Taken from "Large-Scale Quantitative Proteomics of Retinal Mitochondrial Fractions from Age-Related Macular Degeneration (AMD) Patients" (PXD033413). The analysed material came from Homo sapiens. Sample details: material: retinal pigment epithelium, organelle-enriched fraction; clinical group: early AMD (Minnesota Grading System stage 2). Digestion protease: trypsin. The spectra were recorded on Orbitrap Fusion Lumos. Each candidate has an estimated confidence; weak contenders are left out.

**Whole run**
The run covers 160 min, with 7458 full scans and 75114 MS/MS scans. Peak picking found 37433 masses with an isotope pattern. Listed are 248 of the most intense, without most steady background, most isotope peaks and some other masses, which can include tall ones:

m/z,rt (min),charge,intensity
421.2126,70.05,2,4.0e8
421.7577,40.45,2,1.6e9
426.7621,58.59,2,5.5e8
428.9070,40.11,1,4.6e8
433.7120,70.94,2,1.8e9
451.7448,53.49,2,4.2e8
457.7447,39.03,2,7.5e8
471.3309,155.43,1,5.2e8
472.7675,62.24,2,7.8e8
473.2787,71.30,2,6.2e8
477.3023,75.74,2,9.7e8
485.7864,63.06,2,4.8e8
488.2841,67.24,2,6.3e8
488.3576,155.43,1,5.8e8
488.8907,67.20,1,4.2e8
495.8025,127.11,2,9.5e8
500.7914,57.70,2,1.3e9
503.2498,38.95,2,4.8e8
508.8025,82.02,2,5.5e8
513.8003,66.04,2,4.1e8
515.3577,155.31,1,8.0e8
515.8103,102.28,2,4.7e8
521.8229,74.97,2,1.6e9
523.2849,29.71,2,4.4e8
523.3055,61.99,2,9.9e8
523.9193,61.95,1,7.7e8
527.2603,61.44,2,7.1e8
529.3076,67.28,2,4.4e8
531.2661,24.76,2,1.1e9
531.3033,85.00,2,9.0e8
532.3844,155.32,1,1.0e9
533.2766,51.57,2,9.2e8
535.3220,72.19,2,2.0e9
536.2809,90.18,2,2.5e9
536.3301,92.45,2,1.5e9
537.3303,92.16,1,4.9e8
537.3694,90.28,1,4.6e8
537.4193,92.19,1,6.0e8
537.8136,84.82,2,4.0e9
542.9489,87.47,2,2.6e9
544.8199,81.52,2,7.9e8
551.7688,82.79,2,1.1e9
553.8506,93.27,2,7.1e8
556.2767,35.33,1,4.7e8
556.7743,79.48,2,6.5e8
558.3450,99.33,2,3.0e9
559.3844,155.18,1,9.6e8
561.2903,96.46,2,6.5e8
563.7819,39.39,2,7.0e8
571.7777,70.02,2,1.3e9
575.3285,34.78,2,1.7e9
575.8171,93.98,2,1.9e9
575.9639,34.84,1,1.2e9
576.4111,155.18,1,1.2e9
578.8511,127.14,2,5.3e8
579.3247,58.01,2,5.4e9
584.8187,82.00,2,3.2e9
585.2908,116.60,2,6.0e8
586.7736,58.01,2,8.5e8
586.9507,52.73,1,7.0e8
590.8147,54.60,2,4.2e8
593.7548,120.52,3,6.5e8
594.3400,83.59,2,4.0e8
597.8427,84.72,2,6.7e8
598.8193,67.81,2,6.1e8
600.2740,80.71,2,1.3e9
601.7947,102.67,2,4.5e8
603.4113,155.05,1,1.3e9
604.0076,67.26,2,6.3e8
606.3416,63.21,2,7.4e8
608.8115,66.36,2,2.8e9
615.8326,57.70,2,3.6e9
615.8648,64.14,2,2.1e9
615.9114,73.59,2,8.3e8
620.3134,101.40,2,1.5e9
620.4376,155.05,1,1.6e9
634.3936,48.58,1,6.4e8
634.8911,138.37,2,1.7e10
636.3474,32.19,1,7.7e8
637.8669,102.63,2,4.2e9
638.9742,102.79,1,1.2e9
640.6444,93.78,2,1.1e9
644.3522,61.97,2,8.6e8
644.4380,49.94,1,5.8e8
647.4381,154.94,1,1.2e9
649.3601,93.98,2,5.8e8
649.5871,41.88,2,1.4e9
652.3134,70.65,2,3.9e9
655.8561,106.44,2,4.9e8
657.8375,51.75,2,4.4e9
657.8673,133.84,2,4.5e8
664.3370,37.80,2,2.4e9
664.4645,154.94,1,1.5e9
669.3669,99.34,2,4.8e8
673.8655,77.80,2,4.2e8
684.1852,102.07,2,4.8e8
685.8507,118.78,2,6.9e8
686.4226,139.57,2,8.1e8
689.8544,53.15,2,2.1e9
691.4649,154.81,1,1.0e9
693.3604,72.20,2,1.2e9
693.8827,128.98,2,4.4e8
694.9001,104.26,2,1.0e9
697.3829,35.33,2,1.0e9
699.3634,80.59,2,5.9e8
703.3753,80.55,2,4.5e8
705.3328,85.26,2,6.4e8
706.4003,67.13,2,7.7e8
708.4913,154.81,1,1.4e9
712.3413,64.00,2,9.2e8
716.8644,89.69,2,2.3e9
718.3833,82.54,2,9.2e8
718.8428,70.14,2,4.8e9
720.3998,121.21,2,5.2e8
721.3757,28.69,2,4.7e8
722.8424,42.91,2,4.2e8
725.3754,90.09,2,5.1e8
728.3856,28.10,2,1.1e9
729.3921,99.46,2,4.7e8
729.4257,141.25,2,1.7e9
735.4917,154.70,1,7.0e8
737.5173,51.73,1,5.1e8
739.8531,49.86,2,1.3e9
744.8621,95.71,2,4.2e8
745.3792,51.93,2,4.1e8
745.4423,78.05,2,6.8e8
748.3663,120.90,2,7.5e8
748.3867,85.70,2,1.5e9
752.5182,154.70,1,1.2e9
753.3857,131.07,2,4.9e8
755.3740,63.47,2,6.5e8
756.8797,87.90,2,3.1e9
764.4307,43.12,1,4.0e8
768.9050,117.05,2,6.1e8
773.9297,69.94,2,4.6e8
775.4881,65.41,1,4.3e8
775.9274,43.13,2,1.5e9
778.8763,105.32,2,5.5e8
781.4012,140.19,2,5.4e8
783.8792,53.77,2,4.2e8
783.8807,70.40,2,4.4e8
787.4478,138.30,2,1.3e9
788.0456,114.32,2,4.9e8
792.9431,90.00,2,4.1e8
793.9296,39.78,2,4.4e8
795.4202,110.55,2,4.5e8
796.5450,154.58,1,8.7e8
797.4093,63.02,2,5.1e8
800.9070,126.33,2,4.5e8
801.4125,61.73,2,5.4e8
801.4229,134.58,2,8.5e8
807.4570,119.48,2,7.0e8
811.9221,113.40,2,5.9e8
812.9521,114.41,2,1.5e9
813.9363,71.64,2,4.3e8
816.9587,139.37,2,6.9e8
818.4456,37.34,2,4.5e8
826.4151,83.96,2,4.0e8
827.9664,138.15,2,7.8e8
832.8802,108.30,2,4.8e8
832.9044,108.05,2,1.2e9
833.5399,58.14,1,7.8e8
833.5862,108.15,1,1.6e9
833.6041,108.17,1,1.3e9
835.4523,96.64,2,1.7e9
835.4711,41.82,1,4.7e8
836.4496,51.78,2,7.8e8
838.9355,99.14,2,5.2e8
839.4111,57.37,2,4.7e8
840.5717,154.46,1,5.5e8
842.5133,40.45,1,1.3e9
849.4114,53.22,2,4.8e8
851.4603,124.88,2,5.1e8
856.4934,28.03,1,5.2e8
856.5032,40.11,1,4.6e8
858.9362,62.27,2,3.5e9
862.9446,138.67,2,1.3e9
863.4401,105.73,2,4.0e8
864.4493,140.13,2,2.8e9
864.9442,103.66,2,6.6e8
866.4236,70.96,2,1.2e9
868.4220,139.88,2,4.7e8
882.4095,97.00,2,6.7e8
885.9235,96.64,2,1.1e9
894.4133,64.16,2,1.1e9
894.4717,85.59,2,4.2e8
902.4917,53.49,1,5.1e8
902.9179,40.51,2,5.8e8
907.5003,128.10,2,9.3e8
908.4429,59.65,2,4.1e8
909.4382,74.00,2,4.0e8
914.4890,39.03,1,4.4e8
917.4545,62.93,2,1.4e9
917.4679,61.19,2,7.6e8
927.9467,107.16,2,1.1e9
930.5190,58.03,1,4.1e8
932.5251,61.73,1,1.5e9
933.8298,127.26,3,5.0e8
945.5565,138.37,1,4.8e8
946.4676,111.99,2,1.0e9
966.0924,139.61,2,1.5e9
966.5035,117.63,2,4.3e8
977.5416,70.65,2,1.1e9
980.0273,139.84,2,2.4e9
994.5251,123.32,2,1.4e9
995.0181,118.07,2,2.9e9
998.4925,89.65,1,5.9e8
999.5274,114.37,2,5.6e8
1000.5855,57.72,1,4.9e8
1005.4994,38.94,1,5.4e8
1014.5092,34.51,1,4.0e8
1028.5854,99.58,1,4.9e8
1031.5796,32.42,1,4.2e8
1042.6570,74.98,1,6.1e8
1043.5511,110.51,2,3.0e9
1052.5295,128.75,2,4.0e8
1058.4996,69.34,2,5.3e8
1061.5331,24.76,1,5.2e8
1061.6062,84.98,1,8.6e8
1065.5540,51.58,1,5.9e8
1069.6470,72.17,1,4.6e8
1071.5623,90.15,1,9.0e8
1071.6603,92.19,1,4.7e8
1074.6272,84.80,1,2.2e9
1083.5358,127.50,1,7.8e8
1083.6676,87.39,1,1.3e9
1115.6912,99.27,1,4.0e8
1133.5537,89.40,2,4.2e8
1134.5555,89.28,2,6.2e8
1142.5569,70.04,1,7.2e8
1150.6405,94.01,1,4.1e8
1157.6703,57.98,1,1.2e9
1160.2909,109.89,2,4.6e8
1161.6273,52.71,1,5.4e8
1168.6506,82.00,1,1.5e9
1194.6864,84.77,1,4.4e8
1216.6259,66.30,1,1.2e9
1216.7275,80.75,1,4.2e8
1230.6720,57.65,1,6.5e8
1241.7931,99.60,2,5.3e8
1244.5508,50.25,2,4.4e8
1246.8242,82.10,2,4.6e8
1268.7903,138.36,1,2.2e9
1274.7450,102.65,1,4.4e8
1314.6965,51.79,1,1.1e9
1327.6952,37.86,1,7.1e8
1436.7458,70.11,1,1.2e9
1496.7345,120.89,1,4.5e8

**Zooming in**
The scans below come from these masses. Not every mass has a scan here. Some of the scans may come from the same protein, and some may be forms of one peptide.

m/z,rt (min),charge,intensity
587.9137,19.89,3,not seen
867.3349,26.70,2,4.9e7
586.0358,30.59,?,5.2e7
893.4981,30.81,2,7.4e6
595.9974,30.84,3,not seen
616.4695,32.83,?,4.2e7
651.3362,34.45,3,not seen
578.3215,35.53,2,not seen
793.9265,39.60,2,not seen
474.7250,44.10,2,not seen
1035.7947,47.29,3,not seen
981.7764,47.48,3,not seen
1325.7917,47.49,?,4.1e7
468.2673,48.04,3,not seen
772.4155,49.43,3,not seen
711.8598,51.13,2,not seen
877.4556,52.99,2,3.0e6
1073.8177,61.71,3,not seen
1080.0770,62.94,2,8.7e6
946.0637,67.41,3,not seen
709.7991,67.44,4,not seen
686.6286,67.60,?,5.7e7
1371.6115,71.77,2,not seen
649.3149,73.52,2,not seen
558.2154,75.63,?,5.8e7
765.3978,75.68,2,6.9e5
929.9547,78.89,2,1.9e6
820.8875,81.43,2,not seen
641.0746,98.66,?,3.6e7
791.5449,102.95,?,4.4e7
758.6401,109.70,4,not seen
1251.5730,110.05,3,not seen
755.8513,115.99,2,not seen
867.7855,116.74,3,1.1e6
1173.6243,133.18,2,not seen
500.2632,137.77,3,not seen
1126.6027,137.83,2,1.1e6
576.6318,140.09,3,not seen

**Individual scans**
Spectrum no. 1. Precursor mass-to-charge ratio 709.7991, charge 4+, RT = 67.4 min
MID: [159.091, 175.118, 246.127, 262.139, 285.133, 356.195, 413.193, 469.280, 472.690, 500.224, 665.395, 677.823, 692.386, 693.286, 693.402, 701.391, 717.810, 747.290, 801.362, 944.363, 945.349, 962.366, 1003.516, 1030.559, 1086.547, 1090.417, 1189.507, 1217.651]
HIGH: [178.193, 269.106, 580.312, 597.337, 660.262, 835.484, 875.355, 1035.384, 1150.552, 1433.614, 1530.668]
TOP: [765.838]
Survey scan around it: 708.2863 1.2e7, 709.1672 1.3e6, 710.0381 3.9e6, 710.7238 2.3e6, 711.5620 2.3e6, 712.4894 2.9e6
Leading candidate: HFQSC(+57.02)SQC(+57.02)LSAPPFVQC(+57.02)GWC(+57.02)HDK
Estimated confidence: firm, 99%
Protein: Hepatocyte growth factor receptor (MET, P08581)
Labelled peaks:
mz,ion
262.139,y2 +DK
962.366,y7
1090.417,y8 +Q
1189.507,y9 +V
1433.614,y11 +PF
1530.668,y12 +P
765.838,y12^2
801.362,y13^2 +A
285.133,b2 +HF
413.193,b3 +Q
500.224,b4 +S
660.262,b5 +C(+57.02)
747.290,b6 +S
875.355,b7 +Q
1035.384,b8 +C(+57.02)
944.363,y7-18
945.349,y7-17
693.286,b12-18^2
159.091,immonium W

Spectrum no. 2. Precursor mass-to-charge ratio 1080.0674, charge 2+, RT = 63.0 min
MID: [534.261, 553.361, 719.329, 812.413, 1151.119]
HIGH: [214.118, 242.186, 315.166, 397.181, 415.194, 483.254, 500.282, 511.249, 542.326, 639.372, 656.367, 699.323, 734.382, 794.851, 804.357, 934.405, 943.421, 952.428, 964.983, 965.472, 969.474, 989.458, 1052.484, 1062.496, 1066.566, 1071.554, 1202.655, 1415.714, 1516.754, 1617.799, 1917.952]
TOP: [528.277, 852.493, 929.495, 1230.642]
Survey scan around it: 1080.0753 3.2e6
Leading candidate: LKGSGVTTYSVHPGTVQSELV
Estimated confidence: good, 90%
Protein: Retinol dehydrogenase 11 (RDH11, Q8TC12)
Labelled peaks:
mz,ion
929.495,y9
1066.566,y10 +H
1415.714,y13 +YSV
1516.754,y14 +T
1617.799,y15 +T
1917.952,y19
242.186,b2 +LK
542.326,b6
1230.642,b12
964.983,b19^2
656.367,y6-18
734.382,b15-18^2
1202.655,a12
1071.554,precursor-17^2
315.166,internal VQS
483.254,internal PGTVQ

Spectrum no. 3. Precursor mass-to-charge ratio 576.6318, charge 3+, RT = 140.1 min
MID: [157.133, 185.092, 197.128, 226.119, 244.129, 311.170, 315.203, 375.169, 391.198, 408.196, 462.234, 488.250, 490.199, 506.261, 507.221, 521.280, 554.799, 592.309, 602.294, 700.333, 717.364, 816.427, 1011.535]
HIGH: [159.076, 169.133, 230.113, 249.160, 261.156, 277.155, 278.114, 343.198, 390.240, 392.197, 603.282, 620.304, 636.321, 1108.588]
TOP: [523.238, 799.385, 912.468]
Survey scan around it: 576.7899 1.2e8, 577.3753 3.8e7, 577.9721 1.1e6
Leading candidate: SAAIYNPVIYIMMNK
Estimated confidence: firm, 99%
Protein: Rhodopsin (RHO, P08100)
Labelled peaks:
mz,ion
261.156,y2 +NK
392.197,y3 +M
523.238,y4 +M
636.321,y5 +I
799.385,y6 +Y
912.468,y7 +I
1011.535,y8 +V
1108.588,y9 +P
554.799,y9^2
159.076,b2 +SA
230.113,b3 +A
343.198,b4 +I
506.261,b5 +Y
620.304,b6 +N
717.364,b7 +P
816.427,b8 +V
244.129,y2-17
375.169,y3-17
488.250,b5-18
602.294,b6-18
603.282,b6-17
700.333,b7-17
315.203,a4
592.309,a6
169.133,internal PV-28
197.128,internal PV
249.160,internal IY-28
277.155,internal IY
278.114,internal YN
311.170,internal NPV
390.240,internal IYI
391.198,internal IYN
408.196,internal YIM
462.234,internal AIYN
521.280,internal IYIM

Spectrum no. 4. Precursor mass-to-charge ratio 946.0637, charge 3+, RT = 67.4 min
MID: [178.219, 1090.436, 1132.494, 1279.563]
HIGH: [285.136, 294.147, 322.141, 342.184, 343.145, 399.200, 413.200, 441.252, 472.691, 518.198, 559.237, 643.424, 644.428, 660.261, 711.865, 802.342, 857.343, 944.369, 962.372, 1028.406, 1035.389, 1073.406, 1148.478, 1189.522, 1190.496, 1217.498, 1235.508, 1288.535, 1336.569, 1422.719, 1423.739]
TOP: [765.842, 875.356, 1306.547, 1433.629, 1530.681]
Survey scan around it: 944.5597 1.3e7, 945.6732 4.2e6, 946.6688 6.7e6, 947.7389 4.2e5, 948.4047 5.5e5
The same neutral mass as scan 1, in a different charge state and at about the same time. The peaks in common include that scan's b5, b7, b8, y7, y8, y11, y12 and y12^2.
Leading candidate: HFQSC(+57.02)SQC(+57.02)LSAPPFVQC(+57.02)GWC(+57.02)HDK
Estimated confidence: firm, 99%
Protein: Hepatocyte growth factor receptor (MET, P08581)
Labelled peaks:
mz,ion
399.200,y3 +HDK
559.237,y4 +C(+57.02)
802.342,y6 +GW
962.372,y7 +C(+57.02)
1090.436,y8 +Q
1336.569,y10 +FV
1433.629,y11 +P
1530.681,y12 +P
765.842,y12^2
285.136,b2 +HF
413.200,b3 +Q
660.261,b5 +SC(+57.02)
875.356,b7 +SQ
1035.389,b8 +C(+57.02)
518.198,b8^2
1148.478,b9 +L
1235.508,b10 +S
1306.547,b11 +A
944.369,y7-18
472.691,y7-18^2
1073.406,y8-17
857.343,b7-18
1217.498,b10-18
1288.535,b11-18
342.184,internal PPF
441.252,internal PPFV

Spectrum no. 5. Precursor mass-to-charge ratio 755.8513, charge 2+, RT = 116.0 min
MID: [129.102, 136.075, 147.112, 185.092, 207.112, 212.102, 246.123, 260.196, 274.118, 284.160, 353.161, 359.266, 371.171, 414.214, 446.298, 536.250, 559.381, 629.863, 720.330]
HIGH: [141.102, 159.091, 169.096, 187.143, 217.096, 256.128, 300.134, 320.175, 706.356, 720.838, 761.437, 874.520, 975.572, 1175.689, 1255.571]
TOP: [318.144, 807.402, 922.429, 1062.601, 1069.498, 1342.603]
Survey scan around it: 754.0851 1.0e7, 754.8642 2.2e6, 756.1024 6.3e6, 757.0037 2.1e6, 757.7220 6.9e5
Leading candidate: APSWFDTGLSEMR(+14.02)
Estimated confidence: fair, 75%
Other candidates: APSWFDTGLSE(+14.02)MR (speculative, 10%)
Protein: Alpha-crystallin B chain (CRYAB, P02511)
Labelled peaks (best match):
mz,ion
320.175,y2 +MR(+14.02)
536.250,y4 +SE
706.356,y6 +GL
807.402,y7 +T
922.429,y8 +D
1069.498,y9 +F
1255.571,y10 +W
1342.603,y11 +S
720.330,y12^2 +P
169.096,b2 +AP
256.128,b3 +S
141.102,a2
185.092,internal PS
246.123,internal SW-28
274.118,internal SW
353.161,internal PSW-18
371.171,internal PSW
159.091,immonium W
720.838,y12^2 iso1

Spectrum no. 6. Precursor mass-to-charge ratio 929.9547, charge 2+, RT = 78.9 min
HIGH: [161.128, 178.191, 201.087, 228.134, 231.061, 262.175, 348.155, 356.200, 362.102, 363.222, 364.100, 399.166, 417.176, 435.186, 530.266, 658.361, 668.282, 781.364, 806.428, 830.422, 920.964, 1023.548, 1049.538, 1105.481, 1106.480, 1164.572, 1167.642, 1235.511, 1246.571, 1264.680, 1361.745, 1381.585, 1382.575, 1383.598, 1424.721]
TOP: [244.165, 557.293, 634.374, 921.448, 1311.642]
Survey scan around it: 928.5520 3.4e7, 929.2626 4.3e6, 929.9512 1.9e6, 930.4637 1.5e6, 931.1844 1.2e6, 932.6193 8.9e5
Leading candidate: no confident match

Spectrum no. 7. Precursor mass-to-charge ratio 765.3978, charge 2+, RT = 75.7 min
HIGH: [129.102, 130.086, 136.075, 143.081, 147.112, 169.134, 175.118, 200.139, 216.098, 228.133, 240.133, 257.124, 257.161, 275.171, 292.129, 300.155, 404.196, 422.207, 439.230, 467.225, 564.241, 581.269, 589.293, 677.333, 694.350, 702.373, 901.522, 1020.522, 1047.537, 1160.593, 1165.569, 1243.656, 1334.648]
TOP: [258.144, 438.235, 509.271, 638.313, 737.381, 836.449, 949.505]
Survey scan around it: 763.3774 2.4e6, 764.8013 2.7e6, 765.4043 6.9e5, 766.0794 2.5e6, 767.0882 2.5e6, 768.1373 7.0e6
Leading candidate: AANLN(-17.03)NLVVEAYQK
Estimated confidence: tentative, 40%
Other candidates: AANLNN(-17.03)LVVEAYQK (speculative, 30%)
Protein: Integrin beta-8 (ITGB8, P26012), if the peptide is right
Labelled peaks (best match):
mz,ion
147.112,y1 +K
275.171,y2 +Q
438.235,y3 +Y
509.271,y4 +A
638.313,y5 +E
737.381,y6 +V
836.449,y7 +V
1160.593,y10 +N(-17.03)NL
143.081,b2 +AA
257.124,b3 +N
467.225,b5 +LN(-17.03)
581.269,b6 +N
694.350,b7 +L
129.102,y1-18
130.086,y1-17
257.161,y2-18
258.144,y2-17
564.241,b6-17
439.230,a5
200.139,internal NL-28
228.133,internal NL
292.129,internal YQ
300.155,internal VEA
136.075,immonium Y

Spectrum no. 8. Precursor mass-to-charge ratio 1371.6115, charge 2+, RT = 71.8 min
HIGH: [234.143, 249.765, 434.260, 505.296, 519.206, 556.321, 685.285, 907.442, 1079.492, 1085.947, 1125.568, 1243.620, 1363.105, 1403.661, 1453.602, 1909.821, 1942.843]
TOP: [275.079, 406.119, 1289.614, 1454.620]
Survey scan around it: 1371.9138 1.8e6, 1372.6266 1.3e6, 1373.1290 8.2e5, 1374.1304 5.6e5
Leading candidate: NC(+57.02)MLTTIC(+57.02)C(+57.02)GKNPLGDDEASATVSK
Estimated confidence: good, 90%
Protein: Rhodopsin (RHO, P08100)
Labelled peaks:
mz,ion
234.143,y2 +SK
434.260,y4 +TV
505.296,y5 +A
907.442,y9
1079.492,y11 +GD
1289.614,y13 +PL
1403.661,y14 +N
275.079,b2 +NC(+57.02)
406.119,b3 +M
519.206,b4 +L
1453.602,b12
1363.105,precursor-17^2

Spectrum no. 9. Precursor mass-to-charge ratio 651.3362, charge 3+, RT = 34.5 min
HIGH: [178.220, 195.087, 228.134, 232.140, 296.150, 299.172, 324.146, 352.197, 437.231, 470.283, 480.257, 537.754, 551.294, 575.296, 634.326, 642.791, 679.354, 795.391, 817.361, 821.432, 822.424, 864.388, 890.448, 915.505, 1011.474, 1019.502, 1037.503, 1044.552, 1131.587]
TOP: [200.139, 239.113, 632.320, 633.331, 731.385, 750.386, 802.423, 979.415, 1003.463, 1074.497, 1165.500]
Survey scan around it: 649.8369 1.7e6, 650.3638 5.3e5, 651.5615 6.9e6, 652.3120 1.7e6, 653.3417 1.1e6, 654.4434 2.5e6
Leading candidate: THLQAQAASEIAVGHQYK
Estimated confidence: firm, 99%
Protein: Solute carrier family 25 member 35 (SLC25A35, Q3KQZ1)
Labelled peaks:
mz,ion
575.296,y4
632.320,y5 +G
731.385,y6 +V
802.423,y7 +A
915.505,y8 +I
1044.552,y9 +E
1131.587,y10 +S
239.113,b2 +TH
352.197,b3 +L
480.257,b4 +Q
551.294,b5 +A
679.354,b6 +Q
750.386,b7 +A
821.432,b8 +A
1037.503,b10 +SE
890.448,b9-18
1019.502,b10-18
195.087,internal GH
228.134,internal AVG

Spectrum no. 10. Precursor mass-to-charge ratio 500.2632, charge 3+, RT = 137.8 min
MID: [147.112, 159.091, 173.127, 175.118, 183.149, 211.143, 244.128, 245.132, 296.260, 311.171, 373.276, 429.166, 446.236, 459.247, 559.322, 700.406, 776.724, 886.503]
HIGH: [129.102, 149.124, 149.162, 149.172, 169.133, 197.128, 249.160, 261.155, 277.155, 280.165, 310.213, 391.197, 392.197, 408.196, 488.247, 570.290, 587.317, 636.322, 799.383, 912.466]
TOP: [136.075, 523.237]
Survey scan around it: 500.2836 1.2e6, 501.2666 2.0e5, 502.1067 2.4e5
Relative to scan 3, the neutral mass is about 229.11 Da lighter. The peaks in common include that scan's y2, y3, y4, y5, y6 and y7. Shifted by that mass: scan 3's b5 to 277.155 (b2 here), b6 to 391.197 (b3 here), b7 to 488.247 (b4 here), b8 to 587.317 (b5 here).
Leading candidate: IYNPVIYIMMNK
Estimated confidence: firm, 99%
Protein: Rhodopsin (RHO, P08100)
Labelled peaks:
mz,ion
147.112,y1 +K
261.155,y2 +N
392.197,y3 +M
523.237,y4 +M
636.322,y5 +I
799.383,y6 +Y
912.466,y7 +I
277.155,b2 +IY
391.197,b3 +N
488.247,b4 +P
587.317,b5 +V
700.406,b6 +I
129.102,y1-18
244.128,y2-17
570.290,b5-17
249.160,a2
559.322,a5
169.133,internal PV-28
197.128,internal PV
245.132,internal IM
310.213,internal PVI
311.171,internal NPV
408.196,internal YIM
136.075,immonium Y

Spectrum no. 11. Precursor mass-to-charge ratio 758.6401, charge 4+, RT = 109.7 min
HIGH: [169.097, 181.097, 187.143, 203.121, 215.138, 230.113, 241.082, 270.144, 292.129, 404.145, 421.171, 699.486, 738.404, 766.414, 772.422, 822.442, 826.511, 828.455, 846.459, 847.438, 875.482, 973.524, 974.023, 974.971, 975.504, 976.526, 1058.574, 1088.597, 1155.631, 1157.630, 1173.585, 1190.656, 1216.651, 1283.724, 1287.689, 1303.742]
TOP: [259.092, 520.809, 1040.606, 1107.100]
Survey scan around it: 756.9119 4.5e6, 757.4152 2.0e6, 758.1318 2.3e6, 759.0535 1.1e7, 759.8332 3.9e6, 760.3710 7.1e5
Leading candidate: EEYQPATPGLGMFVEVKDPEDKVILAR
Estimated confidence: good, 90%
Protein: Transmembrane emp24 domain-containing protein 9 (TMED9, Q9BVK6)
Labelled peaks:
mz,ion
699.486,y6
1040.606,y9 +PED
520.809,y9^2
1155.631,y10 +D
1283.724,y11 +K
973.524,y17^2
1058.574,y19^2 +GL
1107.100,y20^2 +P
738.404,y20^3
1157.630,y21^2 +T
259.092,b2 +EE
241.082,b2-18
404.145,b3-18
270.144,internal PAT
421.171,internal EYQ
974.023,y17^2 iso1
Likely interfering peptide: TILTLTGVSTLGDVK (2+), giving b2 215.138, y9 875.482, y10 976.526, y12 1190.656, y13 1303.742

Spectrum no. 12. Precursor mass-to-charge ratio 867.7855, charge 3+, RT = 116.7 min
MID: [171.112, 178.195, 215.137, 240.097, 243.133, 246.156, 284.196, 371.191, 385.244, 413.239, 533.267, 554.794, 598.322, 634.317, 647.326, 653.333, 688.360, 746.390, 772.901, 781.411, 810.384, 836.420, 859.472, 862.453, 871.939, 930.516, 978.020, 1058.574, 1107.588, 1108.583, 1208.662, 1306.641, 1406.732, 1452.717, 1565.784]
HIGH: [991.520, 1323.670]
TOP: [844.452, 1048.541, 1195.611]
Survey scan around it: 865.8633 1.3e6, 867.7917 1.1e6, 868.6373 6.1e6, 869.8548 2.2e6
Leading candidate: GRPGPETDLLAVAEHQALVFGGGPGR
Estimated confidence: good, 90%
Protein: BLOC-1-related complex subunit 6 (BORCS6, Q96GS4)
Labelled peaks:
mz,ion
647.326,y7
746.390,y8 +V
859.472,y9 +L
930.516,y10 +A
1058.574,y11 +Q
1195.611,y12 +H
598.322,y12^2
810.384,b8
1107.588,b11 +LLA
1406.732,b14 +VAE
836.420,b16^2 +HQ
871.939,b17^2 +A
978.020,b19^2 +LV
1108.583,b22^2 +FGG
1306.641,y13-18
284.196,internal LAV
371.191,internal AVAE
413.239,internal DLLA

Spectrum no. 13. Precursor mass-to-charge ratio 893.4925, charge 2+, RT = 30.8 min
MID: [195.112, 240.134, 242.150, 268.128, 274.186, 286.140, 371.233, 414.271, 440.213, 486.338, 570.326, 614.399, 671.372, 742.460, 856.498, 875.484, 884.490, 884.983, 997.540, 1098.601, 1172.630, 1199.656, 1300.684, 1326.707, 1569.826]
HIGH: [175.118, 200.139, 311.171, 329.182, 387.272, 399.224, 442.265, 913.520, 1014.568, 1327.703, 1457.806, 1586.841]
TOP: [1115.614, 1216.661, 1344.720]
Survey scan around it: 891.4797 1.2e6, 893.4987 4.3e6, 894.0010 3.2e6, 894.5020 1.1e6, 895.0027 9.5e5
Leading candidate: AKEIQTTTGNQQVLVR
Estimated confidence: firm, 99%
Protein: Retinol dehydrogenase 11 (RDH11, Q8TC12)
Labelled peaks:
mz,ion
175.118,y1 +R
274.186,y2 +V
387.272,y3 +L
486.338,y4 +V
614.399,y5 +Q
742.460,y6 +Q
856.498,y7 +N
913.520,y8 +G
1014.568,y9 +T
1115.614,y10 +T
1216.661,y11 +T
1344.720,y12 +Q
1457.806,y13 +I
1586.841,y14 +E
200.139,b2 +AK
329.182,b3 +E
442.265,b4 +I
570.326,b5 +Q
671.372,b6 +T
997.540,y9-17
1326.707,y12-18
1327.703,y12-17
1569.826,y14-17
311.171,b3-18
414.271,a4
884.490,precursor-18^2
884.983,precursor-17^2
242.150,internal IQ

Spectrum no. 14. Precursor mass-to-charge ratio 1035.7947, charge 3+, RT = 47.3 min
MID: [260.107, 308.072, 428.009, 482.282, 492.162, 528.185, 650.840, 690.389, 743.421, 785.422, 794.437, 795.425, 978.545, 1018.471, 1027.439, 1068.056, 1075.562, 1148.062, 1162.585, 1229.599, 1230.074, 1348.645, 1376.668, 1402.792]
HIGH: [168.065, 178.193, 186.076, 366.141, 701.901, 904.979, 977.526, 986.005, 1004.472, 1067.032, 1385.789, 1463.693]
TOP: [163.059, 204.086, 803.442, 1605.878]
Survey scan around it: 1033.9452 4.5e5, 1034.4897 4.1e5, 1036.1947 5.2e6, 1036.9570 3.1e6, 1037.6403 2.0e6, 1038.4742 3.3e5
Leading candidate: IVN(+1702.58)VSSLAHHLGR
Estimated confidence: good, 90%
Protein: Retinol dehydrogenase 11 (RDH11, Q8TC12)
Labelled peaks:
mz,ion
482.282,y4
690.389,y6 +AH
977.526,y9 +SSL
168.065,HexNAc-2H2O oxonium
186.076,HexNAc-H2O oxonium
204.086,HexNAc oxonium
366.141,HexHexNAc oxonium
528.185,Hex2HexNAc oxonium
701.901,Y0^2
803.442,Y1^2
904.979,Y2^2
986.005,Y3^2
1067.032,Y4^2
1148.062,Y5^2
1402.792,Y0
1605.878,Y1

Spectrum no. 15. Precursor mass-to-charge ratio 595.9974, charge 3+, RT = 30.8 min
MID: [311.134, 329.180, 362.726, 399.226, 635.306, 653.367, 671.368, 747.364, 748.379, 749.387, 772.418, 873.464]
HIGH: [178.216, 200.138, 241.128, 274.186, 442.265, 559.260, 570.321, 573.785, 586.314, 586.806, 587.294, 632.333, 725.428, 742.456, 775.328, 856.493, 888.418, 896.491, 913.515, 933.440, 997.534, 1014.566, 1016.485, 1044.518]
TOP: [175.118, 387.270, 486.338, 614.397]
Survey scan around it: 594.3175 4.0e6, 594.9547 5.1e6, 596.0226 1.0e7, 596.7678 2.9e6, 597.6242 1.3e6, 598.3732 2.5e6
The same neutral mass as scan 13, at another charge and at about the same time. Recurring here: scan 13's y2, y3, y4, y5, y6, y7, y8 and y9.
Leading candidate: AKEIQTTTGNQQVLVR
Estimated confidence: firm, 99%
Protein: Retinol dehydrogenase 11 (RDH11, Q8TC12)
Labelled peaks:
mz,ion
175.118,y1 +R
274.186,y2 +V
387.270,y3 +L
486.338,y4 +V
614.397,y5 +Q
742.456,y6 +Q
856.493,y7 +N
913.515,y8 +G
1014.566,y9 +T
200.138,b2 +AK
329.180,b3 +E
442.265,b4 +I
570.321,b5 +Q
671.368,b6 +T
772.418,b7 +T
873.464,b8 +T
1044.518,b10 +GN
725.428,y6-17
896.491,y8-17
997.534,y9-17

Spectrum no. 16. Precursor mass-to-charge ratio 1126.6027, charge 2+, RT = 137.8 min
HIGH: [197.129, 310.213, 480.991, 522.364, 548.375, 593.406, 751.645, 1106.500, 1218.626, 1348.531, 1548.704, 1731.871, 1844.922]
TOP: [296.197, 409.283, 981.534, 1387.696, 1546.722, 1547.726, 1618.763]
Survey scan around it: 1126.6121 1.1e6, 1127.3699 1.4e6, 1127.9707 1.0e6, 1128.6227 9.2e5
Leading candidate: IPVVLLAC(+57.02)GSFNPITNMHLR
Estimated confidence: good, 90%
Protein: Nicotinamide/nicotinic acid mononucleotide adenylyltransferase 3 (NMNAT3, Q96T66)
Labelled peaks:
mz,ion
981.534,y8
1546.722,y13
310.213,b3 +IPV
409.283,b4 +V
522.364,b5 +L
296.197,internal PVV
593.406,internal PVVLLA
1547.726,y13 iso1

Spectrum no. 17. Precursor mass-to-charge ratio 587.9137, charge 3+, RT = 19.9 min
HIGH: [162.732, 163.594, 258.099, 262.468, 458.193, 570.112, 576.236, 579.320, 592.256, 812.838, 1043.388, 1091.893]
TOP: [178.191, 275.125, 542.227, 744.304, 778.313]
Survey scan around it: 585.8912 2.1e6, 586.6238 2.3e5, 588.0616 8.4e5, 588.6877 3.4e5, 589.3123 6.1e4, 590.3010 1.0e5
Leading candidate: HHGNLC(+57.02)AGHGEC(+57.02)EAGR
Estimated confidence: good, 90%
Protein: Integrin beta-8 (ITGB8, P26012)
Labelled peaks:
mz,ion
592.256,y5
778.313,y7 +GE
458.193,y8^2 +H
744.304,y14^2
812.838,y15^2 +H
542.227,y15^3
275.125,b2 +HH

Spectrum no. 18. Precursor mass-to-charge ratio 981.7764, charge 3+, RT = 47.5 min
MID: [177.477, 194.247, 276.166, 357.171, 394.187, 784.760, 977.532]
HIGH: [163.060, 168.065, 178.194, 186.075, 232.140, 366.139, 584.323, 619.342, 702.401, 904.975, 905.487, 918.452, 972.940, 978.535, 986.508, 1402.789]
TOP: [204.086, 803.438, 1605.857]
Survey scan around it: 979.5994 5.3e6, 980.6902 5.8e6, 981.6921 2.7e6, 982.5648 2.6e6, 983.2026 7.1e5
Leading candidate: IVN(+1540.53)VSSLAHHLGR
Estimated confidence: good, 90%
Protein: Retinol dehydrogenase 11 (RDH11, Q8TC12)
Labelled peaks:
mz,ion
232.140,y2 +GR
619.342,y5 +HHL
977.532,y9
168.065,HexNAc-2H2O oxonium
186.075,HexNAc-H2O oxonium
204.086,HexNAc oxonium
366.139,HexHexNAc oxonium
803.438,Y1^2
904.975,Y2^2
1402.789,Y0
1605.857,Y1

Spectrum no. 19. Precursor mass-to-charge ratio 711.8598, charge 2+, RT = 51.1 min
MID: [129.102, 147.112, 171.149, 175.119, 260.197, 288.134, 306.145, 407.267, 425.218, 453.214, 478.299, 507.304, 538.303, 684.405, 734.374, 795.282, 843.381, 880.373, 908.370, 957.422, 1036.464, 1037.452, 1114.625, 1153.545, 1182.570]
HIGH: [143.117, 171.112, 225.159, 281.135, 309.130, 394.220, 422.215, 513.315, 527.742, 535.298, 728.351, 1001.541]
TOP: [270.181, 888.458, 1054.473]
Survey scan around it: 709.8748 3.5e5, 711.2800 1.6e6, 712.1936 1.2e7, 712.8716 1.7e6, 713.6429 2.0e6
Leading candidate: GIVVPNDGNC(+57.02)HLK
Estimated confidence: firm, 99%
Protein: Integrin beta-8 (ITGB8, P26012)
Labelled peaks:
mz,ion
147.112,y1 +K
260.197,y2 +L
728.351,y6
843.381,y7 +D
957.422,y8 +N
1054.473,y9 +P
527.742,y9^2
1153.545,y10 +V
171.112,b2 +GI
270.181,b3 +V
129.102,y1-18
1036.464,y9-18
1037.452,y9-17
734.374,b8-18
143.117,a2

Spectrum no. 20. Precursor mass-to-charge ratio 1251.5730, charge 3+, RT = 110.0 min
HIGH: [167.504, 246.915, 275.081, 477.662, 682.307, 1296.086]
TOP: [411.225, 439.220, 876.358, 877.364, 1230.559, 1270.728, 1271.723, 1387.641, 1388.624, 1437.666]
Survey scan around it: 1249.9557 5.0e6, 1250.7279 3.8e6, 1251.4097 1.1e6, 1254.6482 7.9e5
Leading candidate: not identified

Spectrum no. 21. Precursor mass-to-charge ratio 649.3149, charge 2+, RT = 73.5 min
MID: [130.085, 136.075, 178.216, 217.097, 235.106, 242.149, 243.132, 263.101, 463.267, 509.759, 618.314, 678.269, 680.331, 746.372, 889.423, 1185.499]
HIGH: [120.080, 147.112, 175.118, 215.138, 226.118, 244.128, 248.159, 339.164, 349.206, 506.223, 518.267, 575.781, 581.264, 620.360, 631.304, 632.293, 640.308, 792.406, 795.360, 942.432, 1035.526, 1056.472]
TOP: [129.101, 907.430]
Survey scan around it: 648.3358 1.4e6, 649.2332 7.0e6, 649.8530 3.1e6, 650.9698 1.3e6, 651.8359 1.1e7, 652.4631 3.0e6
Leading candidate: FDKDGDGTITTK
Estimated confidence: firm, 99%
Protein: Calmodulin-1 (CALM1, P0DP23)
Labelled peaks:
mz,ion
147.112,y1 +K
248.159,y2 +T
349.206,y3 +T
620.360,y6 +GTI
792.406,y8 +GD
907.430,y9 +D
1035.526,y10 +K
518.267,y10^2
575.781,y11^2 +D
263.101,b2 +FD
506.223,b4 +KD
678.269,b6 +GD
129.101,y1-18
130.085,y1-17
889.423,y9-18
509.759,y10-17^2
235.106,a2
640.308,precursor-18^2
215.138,internal TI
244.128,internal DK
120.080,immonium F

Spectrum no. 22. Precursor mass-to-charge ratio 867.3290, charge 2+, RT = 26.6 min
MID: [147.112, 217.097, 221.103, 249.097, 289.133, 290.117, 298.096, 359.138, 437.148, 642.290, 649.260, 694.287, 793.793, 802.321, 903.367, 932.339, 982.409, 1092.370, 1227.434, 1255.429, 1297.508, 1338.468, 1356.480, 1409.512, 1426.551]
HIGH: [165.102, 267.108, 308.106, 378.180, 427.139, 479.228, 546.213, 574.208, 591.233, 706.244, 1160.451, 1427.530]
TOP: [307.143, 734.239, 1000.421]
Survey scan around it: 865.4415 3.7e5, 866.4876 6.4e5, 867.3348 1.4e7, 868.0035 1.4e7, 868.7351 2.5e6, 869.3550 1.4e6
Leading candidate: FC(+57.02)EHC(+57.02)PTC(+57.02)YTAC(+57.02)K
Estimated confidence: firm, 99%
Protein: Integrin beta-8 (ITGB8, P26012)
Labelled peaks:
mz,ion
147.112,y1 +K
307.143,y2 +C(+57.02)
378.180,y3 +A
479.228,y4 +T
642.290,y5 +Y
802.321,y6 +C(+57.02)
903.367,y7 +T
1000.421,y8 +P
1160.451,y9 +C(+57.02)
1297.508,y10 +H
649.260,y10^2
1426.551,y11 +E
793.793,y12^2 +C(+57.02)
308.106,b2 +FC(+57.02)
437.148,b3 +E
574.208,b4 +H
734.239,b5 +C(+57.02)
932.339,b7 +PT
1092.370,b8 +C(+57.02)
1255.429,b9 +Y
1356.480,b10 +T
289.133,y2-18
290.117,y2-17
982.409,y8-18
1338.468,b10-18
1409.512,b11-18
546.213,a4
706.244,a5
1227.434,a9
249.097,internal EH-18
267.108,internal EH
298.096,internal HC(+57.02)
359.138,internal C(+57.02)PT
427.139,internal C(+57.02)EH
694.287,internal PTC(+57.02)YTA

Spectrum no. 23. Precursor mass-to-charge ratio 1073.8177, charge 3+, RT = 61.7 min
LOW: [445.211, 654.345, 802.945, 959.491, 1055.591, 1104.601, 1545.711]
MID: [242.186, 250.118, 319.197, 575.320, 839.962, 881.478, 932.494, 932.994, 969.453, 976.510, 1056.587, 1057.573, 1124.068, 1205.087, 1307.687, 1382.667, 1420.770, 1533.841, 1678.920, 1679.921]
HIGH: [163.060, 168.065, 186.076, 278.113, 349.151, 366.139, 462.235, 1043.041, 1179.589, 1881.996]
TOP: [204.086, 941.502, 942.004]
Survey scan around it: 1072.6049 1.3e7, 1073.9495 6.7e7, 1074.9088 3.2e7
Leading candidate: NYAIIKPIGFN(+1540.53)ETAK
Estimated confidence: good, 90%
Protein: Integrin beta-8 (ITGB8, P26012)
Labelled peaks:
mz,ion
319.197,y3 +TAK
976.510,y9
1104.601,y10 +K
278.113,b2 +NY
349.151,b3 +A
462.235,b4 +I
575.320,b5 +I
959.491,y9-17
445.211,b4-17
250.118,a2
168.065,HexNAc-2H2O oxonium
186.076,HexNAc-H2O oxonium
204.086,HexNAc oxonium
366.139,HexHexNAc oxonium
839.962,Y0^2
941.502,Y1^2
1043.041,Y2^2
1124.068,Y3^2
1205.087,Y4^2
1678.920,Y0
1881.996,Y1
242.186,internal IK
942.004,Y1^2 iso1
1679.921,Y0 iso1

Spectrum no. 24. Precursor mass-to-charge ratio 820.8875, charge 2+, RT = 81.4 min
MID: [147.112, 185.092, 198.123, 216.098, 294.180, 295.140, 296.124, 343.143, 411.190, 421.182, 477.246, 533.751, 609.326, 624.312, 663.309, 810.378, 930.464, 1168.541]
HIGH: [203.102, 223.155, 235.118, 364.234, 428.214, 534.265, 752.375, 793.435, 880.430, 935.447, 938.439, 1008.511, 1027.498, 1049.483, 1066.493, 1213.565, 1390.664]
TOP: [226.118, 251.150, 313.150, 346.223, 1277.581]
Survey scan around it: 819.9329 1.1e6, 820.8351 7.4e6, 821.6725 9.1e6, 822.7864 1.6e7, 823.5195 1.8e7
Leading candidate: ADPHLEFQQFPQSP
Estimated confidence: firm, 99%
Protein: Proton-coupled folate transporter (SLC46A1, Q96NT5)
Labelled peaks:
mz,ion
203.102,y2 +SP
428.214,y4 +PQ
421.182,b4
534.265,b5 +L
663.309,b6 +E
810.378,b7 +F
938.439,b8 +Q
1066.493,b9 +Q
533.751,b9^2
1213.565,b10 +F
185.092,y2-18
313.150,y3-18
411.190,y4-17
477.246,internal PHLE
624.312,internal PHLEF
752.375,internal PHLEFQ

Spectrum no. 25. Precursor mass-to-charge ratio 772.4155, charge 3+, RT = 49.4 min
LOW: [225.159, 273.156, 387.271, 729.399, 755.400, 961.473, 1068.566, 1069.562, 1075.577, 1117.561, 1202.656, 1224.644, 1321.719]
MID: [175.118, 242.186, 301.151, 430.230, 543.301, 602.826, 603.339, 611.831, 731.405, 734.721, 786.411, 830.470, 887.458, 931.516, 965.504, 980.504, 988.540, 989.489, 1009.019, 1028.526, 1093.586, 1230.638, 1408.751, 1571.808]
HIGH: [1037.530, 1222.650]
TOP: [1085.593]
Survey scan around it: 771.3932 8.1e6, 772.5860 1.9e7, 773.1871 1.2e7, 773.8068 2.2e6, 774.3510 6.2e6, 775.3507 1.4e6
Against scan 2, this peptide measures about 156.10 Da heavier. The peaks in common include that scan's b2 and b12. Shifted by that mass: that scan's y9 to 1085.593 (y10 here), y10 to 1222.650 (y11 here), y13 to 1571.808 (y14 here).
Leading candidate: LKGSGVTTYSVHPGTVQSELVR
Estimated confidence: firm, 99%
Protein: Retinol dehydrogenase 11 (RDH11, Q8TC12)
Labelled peaks:
mz,ion
175.118,y1 +R
387.271,y3 +LV
603.339,y5 +SE
731.405,y6 +Q
830.470,y7 +V
931.516,y8 +T
988.540,y9 +G
1085.593,y10 +P
543.301,y10^2
1222.650,y11 +H
611.831,y11^2
1321.719,y12 +V
1408.751,y13 +S
1571.808,y14 +Y
786.411,y14^2
887.458,y16^2 +TT
965.504,y18^2 +GV
1009.019,y19^2 +S
1037.530,y20^2 +G
734.721,y21^3 +K
242.186,b2 +LK
1093.586,b11
1230.638,b12 +H
1068.566,y10-17
602.826,y11-18^2
1028.526,y20-18^2
225.159,b2-17
1075.577,b11-18
1202.656,a12
273.156,internal KGS
301.151,internal GSGV
1069.562,y10-17 iso1

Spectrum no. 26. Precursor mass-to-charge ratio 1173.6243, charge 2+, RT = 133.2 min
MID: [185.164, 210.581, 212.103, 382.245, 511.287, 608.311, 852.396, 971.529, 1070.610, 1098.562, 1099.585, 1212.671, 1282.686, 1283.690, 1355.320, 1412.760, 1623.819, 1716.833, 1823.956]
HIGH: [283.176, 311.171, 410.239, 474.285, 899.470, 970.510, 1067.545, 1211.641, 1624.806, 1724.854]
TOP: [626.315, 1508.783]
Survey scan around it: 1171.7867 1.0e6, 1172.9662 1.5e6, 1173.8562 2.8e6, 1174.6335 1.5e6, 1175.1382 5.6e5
Leading candidate: IVPGGVVTDPEALQAPNVDWLR
Estimated confidence: firm, 99%
Protein: D-2-hydroxyglutarate dehydrogenase, mitochondrial (D2HGDH, Q8N465)
Labelled peaks:
mz,ion
474.285,y3 +WLR
899.470,y7
970.510,y8 +A
1098.562,y9 +Q
1211.641,y10 +L
1282.686,y11 +A
1508.783,y13 +PE
1623.819,y14 +D
1724.854,y15 +T
1067.545,y20^2
185.164,a2
212.103,internal PN
311.171,internal PNV
410.239,internal LQAP
511.287,internal PGGVVT
1283.690,y11 iso1

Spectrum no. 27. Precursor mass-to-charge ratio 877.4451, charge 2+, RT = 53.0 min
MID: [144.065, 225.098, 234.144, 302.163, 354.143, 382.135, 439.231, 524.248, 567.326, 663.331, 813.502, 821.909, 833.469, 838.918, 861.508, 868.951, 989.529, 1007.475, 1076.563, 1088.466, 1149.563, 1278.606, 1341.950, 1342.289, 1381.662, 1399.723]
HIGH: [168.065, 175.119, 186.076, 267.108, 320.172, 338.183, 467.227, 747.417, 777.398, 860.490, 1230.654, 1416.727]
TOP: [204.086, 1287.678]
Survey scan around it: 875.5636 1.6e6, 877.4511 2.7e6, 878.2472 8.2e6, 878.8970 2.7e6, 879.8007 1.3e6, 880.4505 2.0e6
Leading candidate: LSHEGPGSELPAGALYR
Estimated confidence: firm, 99%
Protein: Dynactin subunit 1 (DCTN1, Q14203)
Labelled peaks:
mz,ion
175.119,y1 +R
747.417,y7
860.490,y8 +L
989.529,y9 +E
1076.563,y10 +S
1230.654,y12 +PG
1287.678,y13 +G
777.398,y15^2 +HE
338.183,b3 +LSH
467.227,b4 +E
524.248,b5 +G
1007.475,b10
1416.727,b15
320.172,b3-18
439.231,a4
868.951,precursor-17^2
225.098,internal SH
267.108,internal HE
354.143,internal SHE

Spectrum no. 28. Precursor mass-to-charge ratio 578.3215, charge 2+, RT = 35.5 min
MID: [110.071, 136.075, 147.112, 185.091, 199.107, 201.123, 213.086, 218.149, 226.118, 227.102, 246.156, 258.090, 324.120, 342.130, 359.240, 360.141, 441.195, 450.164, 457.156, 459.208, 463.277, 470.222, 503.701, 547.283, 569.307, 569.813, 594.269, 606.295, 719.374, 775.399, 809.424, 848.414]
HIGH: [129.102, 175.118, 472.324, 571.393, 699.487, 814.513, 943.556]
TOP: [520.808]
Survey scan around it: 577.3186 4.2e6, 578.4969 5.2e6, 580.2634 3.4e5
Leading candidate: DPEDKVILAR
Estimated confidence: firm, 99%
Protein: Transmembrane emp24 domain-containing protein 9 (TMED9, Q9BVK6)
Labelled peaks:
mz,ion
175.118,y1 +R
246.156,y2 +A
359.240,y3 +L
472.324,y4 +I
571.393,y5 +V
699.487,y6 +K
814.513,y7 +D
943.556,y8 +E
520.808,y9^2 +P
213.086,b2 +DP
342.130,b3 +E
457.156,b4 +D
463.277,y8-18^2
324.120,b3-18
185.091,a2
569.813,precursor-17^2
199.107,internal PE-28
227.102,internal PE
470.222,internal PEDK

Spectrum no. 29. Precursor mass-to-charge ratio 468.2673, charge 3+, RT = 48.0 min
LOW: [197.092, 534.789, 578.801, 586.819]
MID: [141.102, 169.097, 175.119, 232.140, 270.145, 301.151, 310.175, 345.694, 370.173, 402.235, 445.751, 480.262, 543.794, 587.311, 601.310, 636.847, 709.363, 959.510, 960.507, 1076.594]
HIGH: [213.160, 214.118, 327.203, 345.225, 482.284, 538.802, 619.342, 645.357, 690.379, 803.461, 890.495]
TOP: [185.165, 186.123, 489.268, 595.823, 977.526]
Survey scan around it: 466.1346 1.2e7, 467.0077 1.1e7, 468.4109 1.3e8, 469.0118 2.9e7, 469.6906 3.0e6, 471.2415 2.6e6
Leading candidate: IVNVSSLAHHLGR
Estimated confidence: firm, 99%
Protein: Retinol dehydrogenase 11 (RDH11, Q8TC12)
Labelled peaks:
mz,ion
175.119,y1 +R
232.140,y2 +G
345.225,y3 +L
482.284,y4 +H
619.342,y5 +H
310.175,y5^2
690.379,y6 +A
345.694,y6^2
803.461,y7 +L
402.235,y7^2
890.495,y8 +S
445.751,y8^2
977.526,y9 +S
489.268,y9^2
1076.594,y10 +V
538.802,y10^2
595.823,y11^2 +N
645.357,y12^2 +V
213.160,b2 +IV
327.203,b3 +N
959.510,y9-18
960.507,y9-17
480.262,y9-18^2
586.819,y11-18^2
587.311,y11-17^2
636.847,y12-17^2
185.165,a2
186.123,internal VN-28
214.118,internal VN
301.151,internal NVS

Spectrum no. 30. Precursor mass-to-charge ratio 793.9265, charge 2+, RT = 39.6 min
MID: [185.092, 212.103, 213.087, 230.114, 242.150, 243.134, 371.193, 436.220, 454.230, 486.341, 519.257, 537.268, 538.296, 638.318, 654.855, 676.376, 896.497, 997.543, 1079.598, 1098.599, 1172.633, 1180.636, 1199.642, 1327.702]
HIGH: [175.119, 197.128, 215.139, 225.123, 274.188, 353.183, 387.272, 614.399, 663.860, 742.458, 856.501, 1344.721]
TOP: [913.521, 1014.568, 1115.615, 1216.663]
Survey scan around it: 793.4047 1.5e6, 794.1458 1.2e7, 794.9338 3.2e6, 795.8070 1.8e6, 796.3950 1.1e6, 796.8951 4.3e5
Relative to scan 15, the neutral mass is about 199.13 Da lighter. Recurring here: that scan's y2, y3, y4, y5, y6, y7, y8 and y9. Moved by the same mass: scan 15's b4 to 243.134 (b2 here), b5 to 371.193 (b3 here).
Leading candidate: EIQTTTGNQQVLVR
Estimated confidence: firm, 99%
Protein: Retinol dehydrogenase 11 (RDH11, Q8TC12)
Labelled peaks:
mz,ion
175.119,y1 +R
274.188,y2 +V
387.272,y3 +L
486.341,y4 +V
614.399,y5 +Q
742.458,y6 +Q
856.501,y7 +N
913.521,y8 +G
1014.568,y9 +T
1115.615,y10 +T
1216.663,y11 +T
1344.721,y12 +Q
243.134,b2 +EI
371.193,b3 +Q
896.497,y8-17
997.543,y9-17
1098.599,y10-17
1199.642,y11-17
1327.702,y12-17
663.860,y12-18^2
225.123,b2-18
353.183,b3-18
454.230,b4-18
215.139,a2
212.103,internal QT-18
230.114,internal QT
242.150,internal IQ

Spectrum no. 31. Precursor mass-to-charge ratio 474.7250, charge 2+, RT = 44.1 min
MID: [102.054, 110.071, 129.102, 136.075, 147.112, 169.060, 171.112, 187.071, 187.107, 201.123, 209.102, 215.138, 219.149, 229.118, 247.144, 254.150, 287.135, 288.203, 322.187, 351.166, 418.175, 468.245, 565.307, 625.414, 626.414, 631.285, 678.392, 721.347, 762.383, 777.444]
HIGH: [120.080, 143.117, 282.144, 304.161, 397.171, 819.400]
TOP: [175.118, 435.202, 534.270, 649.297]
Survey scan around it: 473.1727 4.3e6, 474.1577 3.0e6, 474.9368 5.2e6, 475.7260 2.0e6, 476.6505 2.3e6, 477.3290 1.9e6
Leading candidate: EGLDVMER
Estimated confidence: firm, 99%
Protein: E3 ubiquitin-protein ligase MARCHF5 (MARCHF5, Q9NX47)
Labelled peaks:
mz,ion
175.118,y1 +R
304.161,y2 +E
435.202,y3 +M
534.270,y4 +V
649.297,y5 +D
762.383,y6 +L
819.400,y7 +G
187.071,b2 +EG
287.135,y2-17
418.175,y3-17
631.285,y5-18
169.060,b2-18
282.144,b3-18
397.171,b4-18
102.054,a1
143.117,internal GL-28
171.112,internal GL
201.123,internal LD-28
229.118,internal LD

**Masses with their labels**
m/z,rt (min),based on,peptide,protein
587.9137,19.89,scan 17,HHGNLC(+57.02)AGHGEC(+57.02)EAGR,ITGB8
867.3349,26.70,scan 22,FC(+57.02)EHC(+57.02)PTC(+57.02)YTAC(+57.02)K,ITGB8
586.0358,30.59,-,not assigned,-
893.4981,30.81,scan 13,AKEIQTTTGNQQVLVR,RDH11
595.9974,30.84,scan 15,AKEIQTTTGNQQVLVR,RDH11
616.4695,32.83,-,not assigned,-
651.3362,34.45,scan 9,THLQAQAASEIAVGHQYK,SLC25A35
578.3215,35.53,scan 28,DPEDKVILAR,TMED9
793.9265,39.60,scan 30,EIQTTTGNQQVLVR,RDH11
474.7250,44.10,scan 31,EGLDVMER,MARCHF5
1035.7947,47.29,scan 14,IVN(+1702.58)VSSLAHHLGR,RDH11
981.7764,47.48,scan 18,IVN(+1540.53)VSSLAHHLGR,RDH11
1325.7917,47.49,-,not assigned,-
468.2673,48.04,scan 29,IVNVSSLAHHLGR,RDH11
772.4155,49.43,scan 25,LKGSGVTTYSVHPGTVQSELVR,RDH11
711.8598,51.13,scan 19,GIVVPNDGNC(+57.02)HLK,ITGB8
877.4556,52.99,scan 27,LSHEGPGSELPAGALYR,DCTN1
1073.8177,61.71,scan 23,NYAIIKPIGFN(+1540.53)ETAK,ITGB8
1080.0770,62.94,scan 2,LKGSGVTTYSVHPGTVQSELV,RDH11
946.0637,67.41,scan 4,HFQSC(+57.02)SQC(+57.02)LSAPPFVQC(+57.02)GWC(+57.02)HDK,MET
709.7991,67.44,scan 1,HFQSC(+57.02)SQC(+57.02)LSAPPFVQC(+57.02)GWC(+57.02)HDK,MET
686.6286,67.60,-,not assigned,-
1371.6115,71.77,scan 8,NC(+57.02)MLTTIC(+57.02)C(+57.02)GKNPLGDDEASATVSK,RHO
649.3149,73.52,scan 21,FDKDGDGTITTK,CALM1
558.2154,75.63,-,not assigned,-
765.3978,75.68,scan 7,AANLN(-17.03)NLVVEAYQK (only a guess),"ITGB8, if the peptide is right"
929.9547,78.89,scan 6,not assigned,-
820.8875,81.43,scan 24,ADPHLEFQQFPQSP,SLC46A1
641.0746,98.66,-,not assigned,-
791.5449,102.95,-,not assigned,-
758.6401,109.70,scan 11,EEYQPATPGLGMFVEVKDPEDKVILAR,TMED9
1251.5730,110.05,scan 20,not assigned,-
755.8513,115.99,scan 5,APSWFDTGLSEMR(+14.02) (site uncertain),CRYAB
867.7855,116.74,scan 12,GRPGPETDLLAVAEHQALVFGGGPGR,BORCS6
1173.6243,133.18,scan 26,IVPGGVVTDPEALQAPNVDWLR,D2HGDH
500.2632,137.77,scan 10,IYNPVIYIMMNK,RHO
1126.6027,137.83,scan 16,IPVVLLAC(+57.02)GSFNPITNMHLR,NMNAT3
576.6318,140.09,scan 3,SAAIYNPVIYIMMNK,RHO

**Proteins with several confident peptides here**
- Scans 2, 13, 14, 15, 18, 25, 29 and 30: 5 peptides of Retinol dehydrogenase 11 (RDH11, Q8TC12). These scans cover residues 82-97, 172-184 and 220-241 of its 318 residues.
- Scans 3, 8 and 10: 3 peptides of Rhodopsin (RHO, P08100). These scans cover residues 297-311 and 315-339 of its 348 residues.
- Scans 11 and 28: 2 peptides of Transmembrane emp24 domain-containing protein 9 (TMED9, Q9BVK6). These scans cover residues 74-100 of its 235 residues.
- Scans 17, 19, 22 and 23: 4 peptides of Integrin beta-8 (ITGB8, P26012). These scans cover residues 298-310, 446-460, 556-571 and 623-635 of its 769 residues. Scan 7 may belong here too.